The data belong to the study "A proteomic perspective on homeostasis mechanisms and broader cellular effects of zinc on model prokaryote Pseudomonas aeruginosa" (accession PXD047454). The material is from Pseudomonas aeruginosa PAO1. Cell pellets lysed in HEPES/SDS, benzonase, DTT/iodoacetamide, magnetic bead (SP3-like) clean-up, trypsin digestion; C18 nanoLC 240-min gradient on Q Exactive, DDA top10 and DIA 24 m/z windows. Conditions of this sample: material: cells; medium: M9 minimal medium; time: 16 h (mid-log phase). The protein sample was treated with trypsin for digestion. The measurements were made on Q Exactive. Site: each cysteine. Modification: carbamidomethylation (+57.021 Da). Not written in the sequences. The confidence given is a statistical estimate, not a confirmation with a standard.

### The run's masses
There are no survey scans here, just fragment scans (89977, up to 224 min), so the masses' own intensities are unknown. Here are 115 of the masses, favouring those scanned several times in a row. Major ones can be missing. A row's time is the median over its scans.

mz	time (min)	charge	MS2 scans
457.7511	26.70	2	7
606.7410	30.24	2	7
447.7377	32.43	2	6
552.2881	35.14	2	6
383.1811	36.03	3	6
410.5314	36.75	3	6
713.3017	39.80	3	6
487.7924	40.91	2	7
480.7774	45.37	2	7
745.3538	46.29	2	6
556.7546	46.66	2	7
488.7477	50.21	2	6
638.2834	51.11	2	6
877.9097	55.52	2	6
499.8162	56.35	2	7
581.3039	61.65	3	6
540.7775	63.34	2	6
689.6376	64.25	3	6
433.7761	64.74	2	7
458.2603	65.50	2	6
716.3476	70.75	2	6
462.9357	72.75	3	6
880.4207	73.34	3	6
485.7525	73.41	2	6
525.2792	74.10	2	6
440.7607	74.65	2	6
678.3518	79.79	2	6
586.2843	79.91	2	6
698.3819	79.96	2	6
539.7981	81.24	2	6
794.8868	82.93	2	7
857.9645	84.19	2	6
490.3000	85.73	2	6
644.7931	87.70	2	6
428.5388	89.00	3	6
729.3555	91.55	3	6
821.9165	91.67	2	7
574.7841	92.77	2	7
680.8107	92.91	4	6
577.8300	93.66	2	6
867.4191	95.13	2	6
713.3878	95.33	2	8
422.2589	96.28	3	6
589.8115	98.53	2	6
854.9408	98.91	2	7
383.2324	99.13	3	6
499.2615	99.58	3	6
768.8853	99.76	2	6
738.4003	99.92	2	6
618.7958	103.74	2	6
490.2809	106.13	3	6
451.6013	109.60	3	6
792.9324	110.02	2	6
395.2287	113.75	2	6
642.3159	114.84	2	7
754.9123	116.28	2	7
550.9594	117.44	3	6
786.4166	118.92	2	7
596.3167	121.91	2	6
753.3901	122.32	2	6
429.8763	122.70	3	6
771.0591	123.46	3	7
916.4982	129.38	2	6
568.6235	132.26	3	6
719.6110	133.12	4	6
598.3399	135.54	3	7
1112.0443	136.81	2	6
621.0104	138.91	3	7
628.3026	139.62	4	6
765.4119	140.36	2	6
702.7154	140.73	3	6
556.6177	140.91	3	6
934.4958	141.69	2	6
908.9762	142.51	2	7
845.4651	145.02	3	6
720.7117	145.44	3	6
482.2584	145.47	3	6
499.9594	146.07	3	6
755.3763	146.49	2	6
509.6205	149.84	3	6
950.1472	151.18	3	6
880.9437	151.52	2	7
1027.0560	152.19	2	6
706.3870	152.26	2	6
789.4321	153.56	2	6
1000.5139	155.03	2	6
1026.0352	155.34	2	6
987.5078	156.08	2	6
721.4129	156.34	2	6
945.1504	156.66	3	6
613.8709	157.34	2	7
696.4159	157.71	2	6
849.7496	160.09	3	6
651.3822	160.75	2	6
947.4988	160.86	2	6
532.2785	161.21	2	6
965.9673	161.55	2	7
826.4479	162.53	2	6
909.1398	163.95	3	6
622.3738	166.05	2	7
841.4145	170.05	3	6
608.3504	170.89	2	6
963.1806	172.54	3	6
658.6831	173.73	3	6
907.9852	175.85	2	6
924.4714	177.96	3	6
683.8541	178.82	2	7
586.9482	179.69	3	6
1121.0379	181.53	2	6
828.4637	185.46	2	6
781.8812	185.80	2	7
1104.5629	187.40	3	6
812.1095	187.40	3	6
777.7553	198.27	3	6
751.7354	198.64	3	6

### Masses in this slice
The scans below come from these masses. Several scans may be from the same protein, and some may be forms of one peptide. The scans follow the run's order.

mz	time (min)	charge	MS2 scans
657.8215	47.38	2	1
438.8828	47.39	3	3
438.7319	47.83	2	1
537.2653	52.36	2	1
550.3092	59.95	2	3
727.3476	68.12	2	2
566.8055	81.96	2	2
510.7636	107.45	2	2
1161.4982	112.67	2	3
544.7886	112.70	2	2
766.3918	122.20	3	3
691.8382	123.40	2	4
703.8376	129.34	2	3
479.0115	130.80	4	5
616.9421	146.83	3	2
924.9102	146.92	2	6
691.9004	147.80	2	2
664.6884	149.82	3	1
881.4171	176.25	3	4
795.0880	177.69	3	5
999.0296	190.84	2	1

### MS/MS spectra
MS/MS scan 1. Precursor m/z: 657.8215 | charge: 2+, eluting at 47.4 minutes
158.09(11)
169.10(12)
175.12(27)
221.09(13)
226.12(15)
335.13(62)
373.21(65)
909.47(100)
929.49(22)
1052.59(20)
Assignment: YGNAPAMQVAHR, strong, 90%
Source protein: Formate-dependent phosphoribosylglycinamide formyltransferase (purT, Q9HXP3)
Marked peaks:
| m/z | ion |
|---|---|
| 158.09 | y1-NH3 |
| 169.10 | int. AP |
| 175.12 | y1 |
| 221.09 | b2 |
| 335.13 | b3 |
| 909.47 | y8 |

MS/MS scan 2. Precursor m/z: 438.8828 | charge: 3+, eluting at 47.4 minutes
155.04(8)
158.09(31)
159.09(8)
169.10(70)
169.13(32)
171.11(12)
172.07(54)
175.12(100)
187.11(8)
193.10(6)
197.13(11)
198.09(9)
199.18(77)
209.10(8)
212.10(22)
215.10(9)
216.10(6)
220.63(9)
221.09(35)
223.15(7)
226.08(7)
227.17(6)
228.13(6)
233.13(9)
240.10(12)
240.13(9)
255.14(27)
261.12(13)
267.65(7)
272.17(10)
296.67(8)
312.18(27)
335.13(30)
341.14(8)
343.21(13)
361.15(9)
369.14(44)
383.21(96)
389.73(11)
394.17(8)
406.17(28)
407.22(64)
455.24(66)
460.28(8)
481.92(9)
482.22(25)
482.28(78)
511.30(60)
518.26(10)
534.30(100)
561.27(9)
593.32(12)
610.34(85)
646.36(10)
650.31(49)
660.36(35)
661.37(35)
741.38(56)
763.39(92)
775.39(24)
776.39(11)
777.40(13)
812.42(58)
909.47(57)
Same neutral mass as scan 1, in a different charge state and at about the same time. The peaks in common include scan 1's b2, b3, y1 and y8.
Assignment: YGNAPAMQVAHR, very strong, 99%
Source protein: Formate-dependent phosphoribosylglycinamide formyltransferase (purT, Q9HXP3)
Marked peaks:
| m/z | ion |
|---|---|
| 158.09 | y1-NH3 |
| 169.10 | int. AP |
| 171.11 | int. VA |
| 172.07 | int. GN |
| 175.12 | y1 |
| 193.10 | a2 |
| 209.10 | int. AH |
| 221.09 | b2 |
| 228.13 | int. QV |
| 240.13 | int. APA |
| 312.18 | y2 |
| 335.13 | b3 |
| 383.21 | y3 |
| 406.17 | b4 |
| 455.24 | y8^2 |
| 482.28 | y4 |
| 593.32 | y5-NH3 |
| 610.34 | y5 |
| 741.38 | y6 |
| 812.42 | y7 |
| 909.47 | y8 |

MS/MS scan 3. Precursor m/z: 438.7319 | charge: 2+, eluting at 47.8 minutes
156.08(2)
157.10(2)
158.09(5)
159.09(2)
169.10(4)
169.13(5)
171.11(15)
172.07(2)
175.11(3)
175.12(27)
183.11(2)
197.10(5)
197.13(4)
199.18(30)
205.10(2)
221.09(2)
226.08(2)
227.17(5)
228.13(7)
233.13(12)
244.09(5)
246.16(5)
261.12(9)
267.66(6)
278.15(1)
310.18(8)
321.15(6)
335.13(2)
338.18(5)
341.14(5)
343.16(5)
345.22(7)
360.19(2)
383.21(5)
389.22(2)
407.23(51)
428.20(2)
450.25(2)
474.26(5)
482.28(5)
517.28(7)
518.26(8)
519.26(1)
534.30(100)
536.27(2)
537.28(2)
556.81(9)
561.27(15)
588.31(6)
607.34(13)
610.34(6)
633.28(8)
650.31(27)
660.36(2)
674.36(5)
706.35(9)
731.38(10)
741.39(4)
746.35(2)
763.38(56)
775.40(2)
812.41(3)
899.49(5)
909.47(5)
Assignment: LGGDPVYR, very strong, 99%
Source protein: Ribose-5-phosphate isomerase A (rpiA, Q9I6G1)
Marked peaks:
| m/z | ion |
|---|---|
| 158.09 | y1-NH3 |
| 169.13 | int. PV-CO |
| 171.11 | b2 |
| 175.12 | y1 |
| 197.13 | int. PV |
| 228.13 | b3 |
| 267.66 | y4^2 |
| 321.15 | y2-NH3 |
| 338.18 | y2 |
| 343.16 | b4 |
| 360.19 | int. PVY |
| 517.28 | y4-NH3 |
| 534.30 | y4 |
| 706.35 | y6 |
| 763.38 | y7 |
Likely also present: YGNAPAMQVAHR/3 at m/z 438.88, with b2 221.09, b3 335.13, y3 383.21, y4 482.28, y5 610.34, y6 741.39, y8 909.47

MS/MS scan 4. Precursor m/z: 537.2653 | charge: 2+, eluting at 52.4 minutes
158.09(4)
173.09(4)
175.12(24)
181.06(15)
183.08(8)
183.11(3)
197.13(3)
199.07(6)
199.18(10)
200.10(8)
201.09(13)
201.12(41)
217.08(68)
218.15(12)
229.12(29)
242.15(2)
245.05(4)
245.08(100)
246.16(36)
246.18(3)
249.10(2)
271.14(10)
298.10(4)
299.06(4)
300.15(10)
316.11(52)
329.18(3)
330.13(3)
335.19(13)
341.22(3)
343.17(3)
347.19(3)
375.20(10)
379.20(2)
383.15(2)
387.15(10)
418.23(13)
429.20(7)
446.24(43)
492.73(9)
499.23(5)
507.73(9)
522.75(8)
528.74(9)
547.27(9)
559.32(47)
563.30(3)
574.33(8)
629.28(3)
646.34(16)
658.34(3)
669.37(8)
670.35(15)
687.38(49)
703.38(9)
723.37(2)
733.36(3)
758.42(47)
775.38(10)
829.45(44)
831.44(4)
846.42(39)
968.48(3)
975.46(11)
Assignment: DEAAQIAEAR, very strong, 99%
Source protein: Probable FAD-dependent oxidoreductase PA4991 (PA4991, Q9HUH4)
Marked peaks:
| m/z | ion |
|---|---|
| 158.09 | y1-NH3 |
| 173.09 | int. EA-CO |
| 175.12 | y1 |
| 183.08 | int. EA-H2O |
| 200.10 | int. AQ |
| 201.09 | int. EA |
| 217.08 | a2 |
| 242.15 | int. QI |
| 245.08 | b2 |
| 246.16 | y2 |
| 271.14 | int. AAQ |
| 298.10 | b3-H2O |
| 316.11 | b3 |
| 335.19 | y6-H2O^2 |
| 375.20 | y3 |
| 387.15 | b4 |
| 446.24 | y4 |
| 559.32 | y5 |
| 669.37 | y6-H2O |
| 670.35 | y6-NH3 |
| 687.38 | y6 |
| 758.42 | y7 |
| 829.45 | y8 |
Likely also present: VEAEVEAEAK/2 at m/z 537.77, with y2 218.15, b2 229.12, b3 300.15, y3 347.19, y4 418.23, b4 429.20, y5 547.27, y6 646.34, y7 775.38, y8 846.42, y9 975.46

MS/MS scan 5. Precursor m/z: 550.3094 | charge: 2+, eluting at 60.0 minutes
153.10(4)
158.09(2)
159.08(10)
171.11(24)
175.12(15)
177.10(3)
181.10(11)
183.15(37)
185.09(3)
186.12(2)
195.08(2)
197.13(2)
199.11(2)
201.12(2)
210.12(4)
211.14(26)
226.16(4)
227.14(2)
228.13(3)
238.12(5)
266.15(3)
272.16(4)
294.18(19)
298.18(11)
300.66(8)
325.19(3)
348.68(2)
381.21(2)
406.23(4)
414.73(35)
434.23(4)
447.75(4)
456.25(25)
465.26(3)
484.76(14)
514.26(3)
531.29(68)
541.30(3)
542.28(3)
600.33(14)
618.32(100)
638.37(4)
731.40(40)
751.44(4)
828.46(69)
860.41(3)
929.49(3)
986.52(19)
Assignment: IGTPLSPSATR, very strong, 99%
Source protein: Formate-dependent phosphoribosylglycinamide formyltransferase (purT, Q9HXP3)
Marked peaks:
| m/z | ion |
|---|---|
| 153.10 | b2-H2O |
| 158.09 | y1-NH3 |
| 159.08 | int. GT |
| 171.11 | b2 |
| 175.12 | y1 |
| 181.10 | int. TP-H2O |
| 183.15 | int. PL-CO |
| 185.09 | int. SP |
| 199.11 | int. TP |
| 201.12 | int. LS |
| 211.14 | int. PL |
| 266.15 | y5^2 |
| 272.16 | b3 |
| 298.18 | int. PLS |
| 300.66 | y6-H2O^2 |
| 414.73 | y8^2 |
| 434.23 | y4 |
| 456.25 | y9-H2O^2 |
| 465.26 | y9^2 |
| 484.76 | y10-H2O^2 |
| 514.26 | y5-NH3 |
| 531.29 | y5 |
| 541.30 | p-H2O^2 |
| 618.32 | y6 |
| 731.40 | y7 |
| 828.46 | y8 |
| 986.52 | y10 |

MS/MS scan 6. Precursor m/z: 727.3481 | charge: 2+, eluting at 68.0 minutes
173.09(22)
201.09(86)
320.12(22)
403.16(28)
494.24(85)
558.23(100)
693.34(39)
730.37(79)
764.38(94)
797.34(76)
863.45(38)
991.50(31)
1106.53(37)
Assignment: AEFDGAVASSEATAK, strong, 90%
Source protein: Ribose-5-phosphate isomerase A (rpiA, Q9I6G1)
Marked peaks:
| m/z | ion |
|---|---|
| 173.09 | a2 |
| 201.09 | b2 |
| 320.12 | int. FDG |
| 693.34 | y7 |
| 764.38 | y8 |
| 863.45 | y9 |
| 991.50 | y11 |
| 1106.53 | y12 |

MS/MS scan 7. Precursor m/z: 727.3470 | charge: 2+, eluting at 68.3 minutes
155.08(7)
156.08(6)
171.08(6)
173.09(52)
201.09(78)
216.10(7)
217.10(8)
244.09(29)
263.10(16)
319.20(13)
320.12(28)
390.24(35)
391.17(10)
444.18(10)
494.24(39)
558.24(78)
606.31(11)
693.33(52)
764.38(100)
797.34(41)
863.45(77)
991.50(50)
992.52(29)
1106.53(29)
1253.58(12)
Same precursor as scan 6 and at about the same time. The peaks in common include that scan's b2, y7, y8, y9, y11 and y12.
Assignment: AEFDGAVASSEATAK, very strong, 99%
Source protein: Ribose-5-phosphate isomerase A (rpiA, Q9I6G1)
Marked peaks:
| m/z | ion |
|---|---|
| 173.09 | a2 |
| 201.09 | b2 |
| 244.09 | int. DGA |
| 263.10 | int. FD |
| 319.20 | y3 |
| 320.12 | int. FDG |
| 390.24 | y4 |
| 606.31 | y6 |
| 693.33 | y7 |
| 764.38 | y8 |
| 863.45 | y9 |
| 991.50 | y11 |
| 1106.53 | y12 |
| 1253.58 | y13 |

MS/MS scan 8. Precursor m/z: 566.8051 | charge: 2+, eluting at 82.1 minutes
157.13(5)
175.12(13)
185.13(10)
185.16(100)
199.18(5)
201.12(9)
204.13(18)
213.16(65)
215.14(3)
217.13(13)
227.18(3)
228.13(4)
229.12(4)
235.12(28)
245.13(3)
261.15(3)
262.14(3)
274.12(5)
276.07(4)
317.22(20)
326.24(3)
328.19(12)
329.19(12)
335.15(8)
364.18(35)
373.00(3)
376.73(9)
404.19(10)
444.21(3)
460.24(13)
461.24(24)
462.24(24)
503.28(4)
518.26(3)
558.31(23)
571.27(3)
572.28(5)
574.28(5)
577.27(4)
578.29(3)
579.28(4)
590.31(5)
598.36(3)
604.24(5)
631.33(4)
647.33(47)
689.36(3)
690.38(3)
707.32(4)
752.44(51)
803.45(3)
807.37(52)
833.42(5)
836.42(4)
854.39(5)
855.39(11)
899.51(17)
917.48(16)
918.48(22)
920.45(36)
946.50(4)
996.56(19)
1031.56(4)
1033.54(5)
Assignment: VLLCGSGELGK, very strong, 99%
Source protein: Formate-dependent phosphoribosylglycinamide formyltransferase (purT, Q9HXP3)
Marked peaks:
| m/z | ion |
|---|---|
| 185.16 | a2 |
| 199.18 | int. LL-CO |
| 204.13 | y2 |
| 213.16 | b2 |
| 227.18 | int. LL |
| 274.12 | int. LC |
| 317.22 | y3 |
| 326.24 | b3 |
| 404.19 | y8^2 |
| 503.28 | y5 |
| 590.31 | y6 |
| 647.33 | y7 |
| 807.37 | y8 |
| 920.45 | y9 |
| 1033.54 | y10 |

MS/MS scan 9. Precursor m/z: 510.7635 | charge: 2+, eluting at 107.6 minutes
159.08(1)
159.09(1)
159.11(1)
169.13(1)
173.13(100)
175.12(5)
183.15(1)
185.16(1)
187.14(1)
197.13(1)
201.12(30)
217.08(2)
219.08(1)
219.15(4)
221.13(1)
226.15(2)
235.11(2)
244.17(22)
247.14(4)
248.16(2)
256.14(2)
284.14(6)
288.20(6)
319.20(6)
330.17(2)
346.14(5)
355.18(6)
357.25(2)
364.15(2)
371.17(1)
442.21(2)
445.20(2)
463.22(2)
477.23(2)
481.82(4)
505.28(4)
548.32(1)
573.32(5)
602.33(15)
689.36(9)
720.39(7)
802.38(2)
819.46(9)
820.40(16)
Assignment: SIMSPWATK, very strong, 99%
Source protein: PrkA AAA domain-containing protein (PA0588, Q9I5U9)
Marked peaks:
| m/z | ion |
|---|---|
| 159.09 | imm(W) |
| 173.13 | a2 |
| 201.12 | b2 |
| 219.08 | int. MS |
| 248.16 | y2 |
| 256.14 | int. PW-CO |
| 284.14 | int. PW |
| 319.20 | y3 |
| 355.18 | int. PWA |
| 371.17 | int. SPW |
| 442.21 | int. SPWA |
| 505.28 | y4 |
| 602.33 | y5 |
| 689.36 | y6 |
| 802.38 | y7-H2O |
| 820.40 | y7 |
Likely also present: TVVFSELPK/2 at m/z 510.29, with y2 244.17, y3 357.25, y5 573.32, y6 720.39, y7 819.46

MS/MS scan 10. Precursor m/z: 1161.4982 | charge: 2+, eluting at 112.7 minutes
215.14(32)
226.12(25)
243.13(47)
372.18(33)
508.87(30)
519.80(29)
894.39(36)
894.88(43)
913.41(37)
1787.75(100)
Assignment: LEEYPQNDADAYSYSGALCR, weak, 60% / other, weak, 40%
Source protein: PrkA AAA domain-containing protein (PA0588, Q9I5U9), if the peptide is right
Marked peaks:
| m/z | ion |
|---|---|
| 215.14 | a2 |
| 226.12 | int. PQ |
| 243.13 | b2 |
| 372.18 | b3 |
| 894.39 | y16^2 |
| 894.88 | y16^2 iso1 |
| 913.41 | y8 |
| 1787.75 | y16 |

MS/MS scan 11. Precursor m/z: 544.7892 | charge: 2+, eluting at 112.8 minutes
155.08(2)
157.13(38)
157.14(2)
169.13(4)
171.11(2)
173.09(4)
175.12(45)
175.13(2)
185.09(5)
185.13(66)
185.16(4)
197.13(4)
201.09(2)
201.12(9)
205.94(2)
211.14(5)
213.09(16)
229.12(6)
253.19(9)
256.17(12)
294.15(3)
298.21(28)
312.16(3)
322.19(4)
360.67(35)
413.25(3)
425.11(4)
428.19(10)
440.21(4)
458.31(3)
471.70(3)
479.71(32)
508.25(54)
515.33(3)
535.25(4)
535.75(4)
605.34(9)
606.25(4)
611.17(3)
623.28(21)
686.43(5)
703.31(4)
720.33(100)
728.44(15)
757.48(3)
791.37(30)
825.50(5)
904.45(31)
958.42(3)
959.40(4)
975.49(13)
Assignment: LALAPDFADR, very strong, 99%
Source protein: Probable FAD-dependent oxidoreductase PA4991 (PA4991, Q9HUH4)
Marked peaks:
| m/z | ion |
|---|---|
| 157.13 | a2 |
| 175.12 | y1 |
| 185.09 | int. PD-CO |
| 185.13 | b2 |
| 213.09 | int. PD |
| 256.17 | int. ALA |
| 298.21 | b3 |
| 360.67 | y6^2 |
| 508.25 | y4 |
| 606.25 | y5-NH3 |
| 623.28 | y5 |
| 720.33 | y6 |
| 791.37 | y7 |
| 904.45 | y8 |
| 975.49 | y9 |

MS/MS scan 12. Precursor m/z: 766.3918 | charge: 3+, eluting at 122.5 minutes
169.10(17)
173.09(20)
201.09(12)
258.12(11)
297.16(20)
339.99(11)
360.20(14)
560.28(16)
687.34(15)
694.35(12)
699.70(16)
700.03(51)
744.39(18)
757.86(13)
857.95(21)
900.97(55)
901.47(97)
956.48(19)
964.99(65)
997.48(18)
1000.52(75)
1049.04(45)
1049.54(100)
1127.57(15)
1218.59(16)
Assignment: AEPAQSNLLRPDNAFLAEQGR, strong, 90%
Source protein: Probable FAD-dependent oxidoreductase PA4991 (PA4991, Q9HUH4)
Marked peaks:
| m/z | ion |
|---|---|
| 169.10 | int. PA |
| 173.09 | a2 |
| 201.09 | b2 |
| 297.16 | int. PAQ |
| 360.20 | y3 |
| 560.28 | y5 |
| 687.34 | y12^2 |
| 699.70 | y19^3 |
| 900.97 | y16^2 |
| 901.47 | y16^2 iso1 |
| 956.48 | y17-NH3^2 |
| 964.99 | y17^2 |
| 1000.52 | y18^2 |
| 1049.04 | y19^2 |
| 1049.54 | y19^2 iso1 |

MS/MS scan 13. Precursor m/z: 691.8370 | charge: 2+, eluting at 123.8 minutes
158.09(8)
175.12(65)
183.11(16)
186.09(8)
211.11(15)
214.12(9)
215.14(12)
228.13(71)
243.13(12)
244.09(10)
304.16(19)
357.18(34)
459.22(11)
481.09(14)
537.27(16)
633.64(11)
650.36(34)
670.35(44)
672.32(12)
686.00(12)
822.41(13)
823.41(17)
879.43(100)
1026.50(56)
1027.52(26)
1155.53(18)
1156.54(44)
Assignment: LNEFGGDISQFR, very strong, 99%
Source protein: PrkA AAA domain-containing protein (PA0588, Q9I5U9)
Marked peaks:
| m/z | ion |
|---|---|
| 158.09 | y1-NH3 |
| 175.12 | y1 |
| 211.11 | b2-NH3 |
| 228.13 | b2 |
| 244.09 | int. NE |
| 357.18 | b3 |
| 537.27 | y4 |
| 650.36 | y5 |
| 822.41 | y7 |
| 879.43 | y8 |
| 1026.50 | y9 |
| 1155.53 | y10 |

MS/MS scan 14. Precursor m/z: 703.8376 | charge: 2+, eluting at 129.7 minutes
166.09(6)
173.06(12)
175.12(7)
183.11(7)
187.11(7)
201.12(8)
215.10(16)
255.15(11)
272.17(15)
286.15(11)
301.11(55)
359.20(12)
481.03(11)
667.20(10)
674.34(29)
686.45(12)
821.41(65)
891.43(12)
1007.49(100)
Assignment: GDQVWFSEVSPR, very strong, 99%
Source protein: Formate-dependent phosphoribosylglycinamide formyltransferase (purT, Q9HXP3)
Marked peaks:
| m/z | ion |
|---|---|
| 173.06 | b2 |
| 175.12 | y1 |
| 187.11 | int. VS |
| 255.15 | y2-NH3 |
| 272.17 | y2 |
| 286.15 | int. VW |
| 301.11 | b3 |
| 359.20 | y3 |
| 674.34 | y6 |
| 821.41 | y7 |
| 1007.49 | y8 |

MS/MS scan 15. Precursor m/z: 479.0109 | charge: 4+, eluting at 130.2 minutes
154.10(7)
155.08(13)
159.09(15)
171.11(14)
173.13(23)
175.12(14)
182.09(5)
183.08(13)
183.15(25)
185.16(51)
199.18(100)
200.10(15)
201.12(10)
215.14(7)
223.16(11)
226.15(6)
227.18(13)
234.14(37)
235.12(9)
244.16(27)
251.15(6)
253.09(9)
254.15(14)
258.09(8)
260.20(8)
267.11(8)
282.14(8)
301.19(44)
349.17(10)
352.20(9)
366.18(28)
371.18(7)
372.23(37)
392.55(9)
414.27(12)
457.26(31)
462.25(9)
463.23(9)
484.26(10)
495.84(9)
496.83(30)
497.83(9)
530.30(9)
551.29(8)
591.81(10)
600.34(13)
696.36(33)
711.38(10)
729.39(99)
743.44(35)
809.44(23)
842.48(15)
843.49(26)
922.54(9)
Assignment: QAVAQAAVDHILPHLDSK, strong, 90%
Source protein: Ribose-5-phosphate isomerase A (rpiA, Q9I6G1)
Marked peaks:
| m/z | ion |
|---|---|
| 182.09 | b2-H2O |
| 183.08 | b2-NH3 |
| 200.10 | b2 |
| 234.14 | y2 |
| 282.14 | b3-NH3 |
| 349.17 | y3 |
| 352.20 | b4-H2O |
| 462.25 | y4 |
| 530.30 | y9^2 |
| 551.29 | b6-H2O |
| 696.36 | y6 |
| 809.44 | y7 |
| 922.54 | y8 |

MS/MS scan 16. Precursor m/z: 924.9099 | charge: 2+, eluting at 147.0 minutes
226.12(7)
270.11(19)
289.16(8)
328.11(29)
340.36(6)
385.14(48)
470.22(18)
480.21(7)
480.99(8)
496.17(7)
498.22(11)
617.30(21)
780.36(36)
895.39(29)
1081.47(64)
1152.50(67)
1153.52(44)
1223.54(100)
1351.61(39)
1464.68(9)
Assignment: GPDDLQAAWDYAQEGGR, very strong, 99%
Source protein: Formate-dependent phosphoribosylglycinamide formyltransferase (purT, Q9HXP3)
Marked peaks:
| m/z | ion |
|---|---|
| 270.11 | b3 |
| 289.16 | y3 |
| 328.11 | int. PDD |
| 385.14 | b4 |
| 470.22 | a5 |
| 480.21 | b5-H2O |
| 498.22 | b5 |
| 617.30 | y6 |
| 780.36 | y7 |
| 895.39 | y8 |
| 1081.47 | y9 |
| 1152.50 | y10 |
| 1223.54 | y11 |
| 1351.61 | y12 |
| 1464.68 | y13 |

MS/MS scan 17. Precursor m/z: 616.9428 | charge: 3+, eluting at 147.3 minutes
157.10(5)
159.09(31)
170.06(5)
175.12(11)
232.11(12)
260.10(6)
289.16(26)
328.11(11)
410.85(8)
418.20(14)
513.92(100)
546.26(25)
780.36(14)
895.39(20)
Same neutral mass as scan 16, at another charge and at about the same time. Recurring here: that scan's y3, y7 and y8.
Assignment: GPDDLQAAWDYAQEGGR, strong, 90%
Source protein: Formate-dependent phosphoribosylglycinamide formyltransferase (purT, Q9HXP3)
Marked peaks:
| m/z | ion |
|---|---|
| 159.09 | imm(W) |
| 175.12 | y1 |
| 289.16 | y3 |
| 328.11 | int. PDD |
| 418.20 | y4 |
| 546.26 | y5 |
| 780.36 | y7 |
| 895.39 | y8 |

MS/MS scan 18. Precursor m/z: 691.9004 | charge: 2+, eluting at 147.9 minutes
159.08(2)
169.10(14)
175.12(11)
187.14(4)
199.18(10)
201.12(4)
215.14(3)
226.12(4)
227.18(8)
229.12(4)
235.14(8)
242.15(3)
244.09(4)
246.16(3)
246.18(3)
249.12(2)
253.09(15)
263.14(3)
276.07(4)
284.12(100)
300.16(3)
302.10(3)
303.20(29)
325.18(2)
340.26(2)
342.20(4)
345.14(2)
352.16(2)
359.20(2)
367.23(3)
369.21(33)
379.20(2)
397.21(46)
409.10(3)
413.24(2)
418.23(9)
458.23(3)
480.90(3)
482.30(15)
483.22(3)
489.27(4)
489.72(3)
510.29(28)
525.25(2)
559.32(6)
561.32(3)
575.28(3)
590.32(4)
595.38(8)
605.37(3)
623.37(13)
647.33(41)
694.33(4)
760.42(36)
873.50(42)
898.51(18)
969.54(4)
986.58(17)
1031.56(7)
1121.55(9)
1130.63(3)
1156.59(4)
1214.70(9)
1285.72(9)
Assignment: PADLLLLGTADGVK, very strong, 99%
Source protein: Ribose-5-phosphate isomerase A (rpiA, Q9I6G1)
Marked peaks:
| m/z | ion |
|---|---|
| 159.08 | int. GT |
| 169.10 | b2 |
| 199.18 | int. LL-CO |
| 201.12 | int. DL-CO |
| 227.18 | int. LL |
| 229.12 | int. DL |
| 244.09 | int. ADG |
| 246.18 | y2 |
| 284.12 | b3 |
| 300.16 | int. ADL |
| 303.20 | y3 |
| 342.20 | int. DLL |
| 369.21 | a4 |
| 379.20 | b4-H2O |
| 397.21 | b4 |
| 413.24 | int. ADLL |
| 418.23 | y4 |
| 482.30 | a5 |
| 489.27 | y5 |
| 510.29 | b5 |
| 590.32 | y6 |
| 595.38 | a6 |
| 605.37 | b6-H2O |
| 623.37 | b6 |
| 647.33 | y7 |
| 760.42 | y8 |
| 873.50 | y9 |
| 986.58 | y10 |
| 1214.70 | y12 |

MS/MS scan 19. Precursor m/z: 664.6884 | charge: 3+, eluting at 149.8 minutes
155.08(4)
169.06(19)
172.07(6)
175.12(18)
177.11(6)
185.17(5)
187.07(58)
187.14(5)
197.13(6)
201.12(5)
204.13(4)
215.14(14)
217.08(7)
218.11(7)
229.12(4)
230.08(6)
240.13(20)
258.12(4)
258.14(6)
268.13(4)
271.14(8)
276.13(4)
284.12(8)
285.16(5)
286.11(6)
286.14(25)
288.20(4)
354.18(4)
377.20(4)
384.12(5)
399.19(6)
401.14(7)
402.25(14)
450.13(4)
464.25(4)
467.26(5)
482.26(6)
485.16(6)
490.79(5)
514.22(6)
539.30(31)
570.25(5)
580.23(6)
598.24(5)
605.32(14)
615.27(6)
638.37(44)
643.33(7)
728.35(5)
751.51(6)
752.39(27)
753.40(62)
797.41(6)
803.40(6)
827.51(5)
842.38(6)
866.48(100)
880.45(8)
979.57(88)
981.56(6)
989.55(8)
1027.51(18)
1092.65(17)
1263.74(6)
Assignment: EGVLTDNGNIILDVHNLR, very strong, 99%
Source protein: Ribose-5-phosphate isomerase A (rpiA, Q9I6G1)
Marked peaks:
| m/z | ion |
|---|---|
| 169.06 | b2-H2O |
| 172.07 | int. NG |
| 175.12 | y1 |
| 187.07 | b2 |
| 187.14 | int. LT-CO |
| 197.13 | int. LT-H2O |
| 201.12 | int. LD-CO |
| 215.14 | int. LT |
| 217.08 | int. TD |
| 229.12 | int. LD |
| 230.08 | int. DN |
| 258.14 | a3 |
| 268.13 | b3-H2O |
| 285.16 | int. GNI |
| 286.14 | b3 |
| 288.20 | y2 |
| 377.20 | y6^2 |
| 401.14 | int. DNGN |
| 402.25 | y3 |
| 482.26 | b5-H2O |
| 539.30 | y4 |
| 638.37 | y5 |
| 753.40 | y6 |
| 797.41 | y14^2 |
| 866.48 | y7 |
| 979.57 | y8 |
| 1092.65 | y9 |

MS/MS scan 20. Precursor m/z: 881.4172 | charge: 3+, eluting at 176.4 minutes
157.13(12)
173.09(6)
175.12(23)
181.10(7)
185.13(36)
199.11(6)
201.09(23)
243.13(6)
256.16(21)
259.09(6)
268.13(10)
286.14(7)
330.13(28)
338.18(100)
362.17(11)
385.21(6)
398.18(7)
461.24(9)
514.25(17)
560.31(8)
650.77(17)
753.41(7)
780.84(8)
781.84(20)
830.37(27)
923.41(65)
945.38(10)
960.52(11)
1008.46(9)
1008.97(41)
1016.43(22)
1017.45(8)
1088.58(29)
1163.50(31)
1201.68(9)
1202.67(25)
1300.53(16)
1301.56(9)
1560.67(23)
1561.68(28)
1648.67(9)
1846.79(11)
Assignment: LAAEELGLPTSPYHFADTFEDYR, very strong, 99%
Source protein: Formate-dependent phosphoribosylglycinamide formyltransferase (purT, Q9HXP3)
Marked peaks:
| m/z | ion |
|---|---|
| 157.13 | a2 |
| 173.09 | int. AE-CO |
| 175.12 | y1 |
| 181.10 | int. PT-H2O |
| 185.13 | b2 |
| 199.11 | int. PT |
| 201.09 | int. AE |
| 243.13 | int. EL |
| 256.16 | b3 |
| 259.09 | int. EE |
| 268.13 | int. PTS-H2O |
| 286.14 | int. PTS |
| 330.13 | int. AEE |
| 338.18 | y2 |
| 385.21 | b4 |
| 398.18 | int. PYH |
| 514.25 | b5 |
| 650.77 | y10^2 |
| 780.84 | y12^2 |
| 830.37 | y6 |
| 923.41 | y15^2 |
| 945.38 | y7 |
| 1008.46 | y17^2 |
| 1016.43 | y8 |
| 1163.50 | y9 |
| 1560.67 | y12 |
| 1561.68 | y12 iso1 |

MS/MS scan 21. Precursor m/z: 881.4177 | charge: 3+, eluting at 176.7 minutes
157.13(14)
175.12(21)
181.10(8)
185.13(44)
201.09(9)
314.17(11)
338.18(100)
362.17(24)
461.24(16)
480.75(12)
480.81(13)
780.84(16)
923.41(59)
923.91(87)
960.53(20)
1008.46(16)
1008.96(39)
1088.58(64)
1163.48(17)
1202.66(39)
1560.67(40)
The same precursor as scan 20 and at about the same time. Shared peaks include that scan's b2, y1, y2, y12, y12^2, y15^2 and y17^2.
Assignment: LAAEELGLPTSPYHFADTFEDYR, strong, 90%
Source protein: Formate-dependent phosphoribosylglycinamide formyltransferase (purT, Q9HXP3)
Marked peaks:
| m/z | ion |
|---|---|
| 157.13 | a2 |
| 175.12 | y1 |
| 185.13 | b2 |
| 201.09 | int. AE |
| 338.18 | y2 |
| 780.84 | y12^2 |
| 923.41 | y15^2 |
| 923.91 | y15^2 iso1 |
| 1008.46 | y17^2 |
| 1560.67 | y12 |

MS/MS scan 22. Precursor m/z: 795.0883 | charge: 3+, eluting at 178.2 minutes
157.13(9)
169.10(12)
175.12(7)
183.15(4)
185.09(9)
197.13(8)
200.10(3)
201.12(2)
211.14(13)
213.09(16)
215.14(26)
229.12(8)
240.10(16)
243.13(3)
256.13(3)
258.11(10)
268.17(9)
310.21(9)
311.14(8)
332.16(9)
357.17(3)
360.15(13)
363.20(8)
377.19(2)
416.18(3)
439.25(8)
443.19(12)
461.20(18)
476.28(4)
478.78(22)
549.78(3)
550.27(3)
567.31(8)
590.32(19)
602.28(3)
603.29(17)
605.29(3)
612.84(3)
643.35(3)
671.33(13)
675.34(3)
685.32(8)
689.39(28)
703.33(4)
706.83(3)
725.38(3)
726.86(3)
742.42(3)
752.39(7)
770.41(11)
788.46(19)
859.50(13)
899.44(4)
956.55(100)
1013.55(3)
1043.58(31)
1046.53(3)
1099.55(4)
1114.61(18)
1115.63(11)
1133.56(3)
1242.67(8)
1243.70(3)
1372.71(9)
Assignment: unassigned

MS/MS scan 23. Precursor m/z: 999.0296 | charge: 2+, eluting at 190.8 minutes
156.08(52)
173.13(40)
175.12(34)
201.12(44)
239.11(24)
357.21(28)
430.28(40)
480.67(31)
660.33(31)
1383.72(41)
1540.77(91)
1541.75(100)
Assignment: SIVGVGTGSTANFFIDALAR picked at isotope +1, strong, 90%
Source protein: Ribose-5-phosphate isomerase A (rpiA, Q9I6G1)
Marked peaks:
| m/z | ion |
|---|---|
| 173.13 | a2 |
| 175.12 | y1 |
| 201.12 | b2 |
| 357.21 | b4 |
| 430.28 | y4 |
| 1540.77 | y15 |

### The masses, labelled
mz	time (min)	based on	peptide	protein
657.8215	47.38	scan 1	YGNAPAMQVAHR	purT
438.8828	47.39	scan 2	YGNAPAMQVAHR	purT
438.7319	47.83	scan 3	LGGDPVYR	rpiA
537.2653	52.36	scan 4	DEAAQIAEAR	PA4991
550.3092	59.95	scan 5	IGTPLSPSATR	purT
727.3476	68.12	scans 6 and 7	AEFDGAVASSEATAK	rpiA
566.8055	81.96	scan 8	VLLCGSGELGK	purT
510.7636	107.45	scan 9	SIMSPWATK	PrkA AAA domain-containing protein (Q9I5U9)
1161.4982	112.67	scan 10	LEEYPQNDADAYSYSGALCR (uncertain)	PrkA AAA domain-containing protein (Q9I5U9), if the peptide is right
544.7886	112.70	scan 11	LALAPDFADR	PA4991
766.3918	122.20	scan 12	AEPAQSNLLRPDNAFLAEQGR	PA4991
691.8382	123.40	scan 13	LNEFGGDISQFR	PrkA AAA domain-containing protein (Q9I5U9)
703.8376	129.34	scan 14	GDQVWFSEVSPR	purT
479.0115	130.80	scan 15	QAVAQAAVDHILPHLDSK	rpiA
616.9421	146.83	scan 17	GPDDLQAAWDYAQEGGR	purT
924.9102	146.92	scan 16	GPDDLQAAWDYAQEGGR	purT
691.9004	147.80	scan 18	PADLLLLGTADGVK	rpiA
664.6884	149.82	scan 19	EGVLTDNGNIILDVHNLR	rpiA
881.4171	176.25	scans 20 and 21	LAAEELGLPTSPYHFADTFEDYR	purT
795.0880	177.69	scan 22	unknown	-
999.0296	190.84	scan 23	SIVGVGTGSTANFFIDALAR picked at isotope +1	rpiA

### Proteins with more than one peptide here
- Scans 1, 2, 5, 8, 14, 16, 17, 20 and 21: 6 peptides of Formate-dependent phosphoribosylglycinamide formyltransferase (purT, Q9HXP3). These scans cover residues 4-25, 44-55, 120-142, 170-186 and 272-283 of its 393 residues.
- Scans 3, 6, 7, 15, 18, 19 and 23: 6 peptides of Ribose-5-phosphate isomerase A (rpiA, Q9I6G1). These scans cover residues 8-45, 48-62, 154-179 and 206-219 of its 223 residues.
- Scans 4, 11 and 12: 3 peptides of Probable FAD-dependent oxidoreductase PA4991 (PA4991, Q9HUH4). These scans cover residues 283-292, 317-337 and 346-355 of its 391 residues.
- Scans 9 and 13: 2 peptides of PrkA AAA domain-containing protein (PA0588, Q9I5U9). These scans cover residues 170-178 and 180-191 of its 640 residues. Scan 10 may belong here too.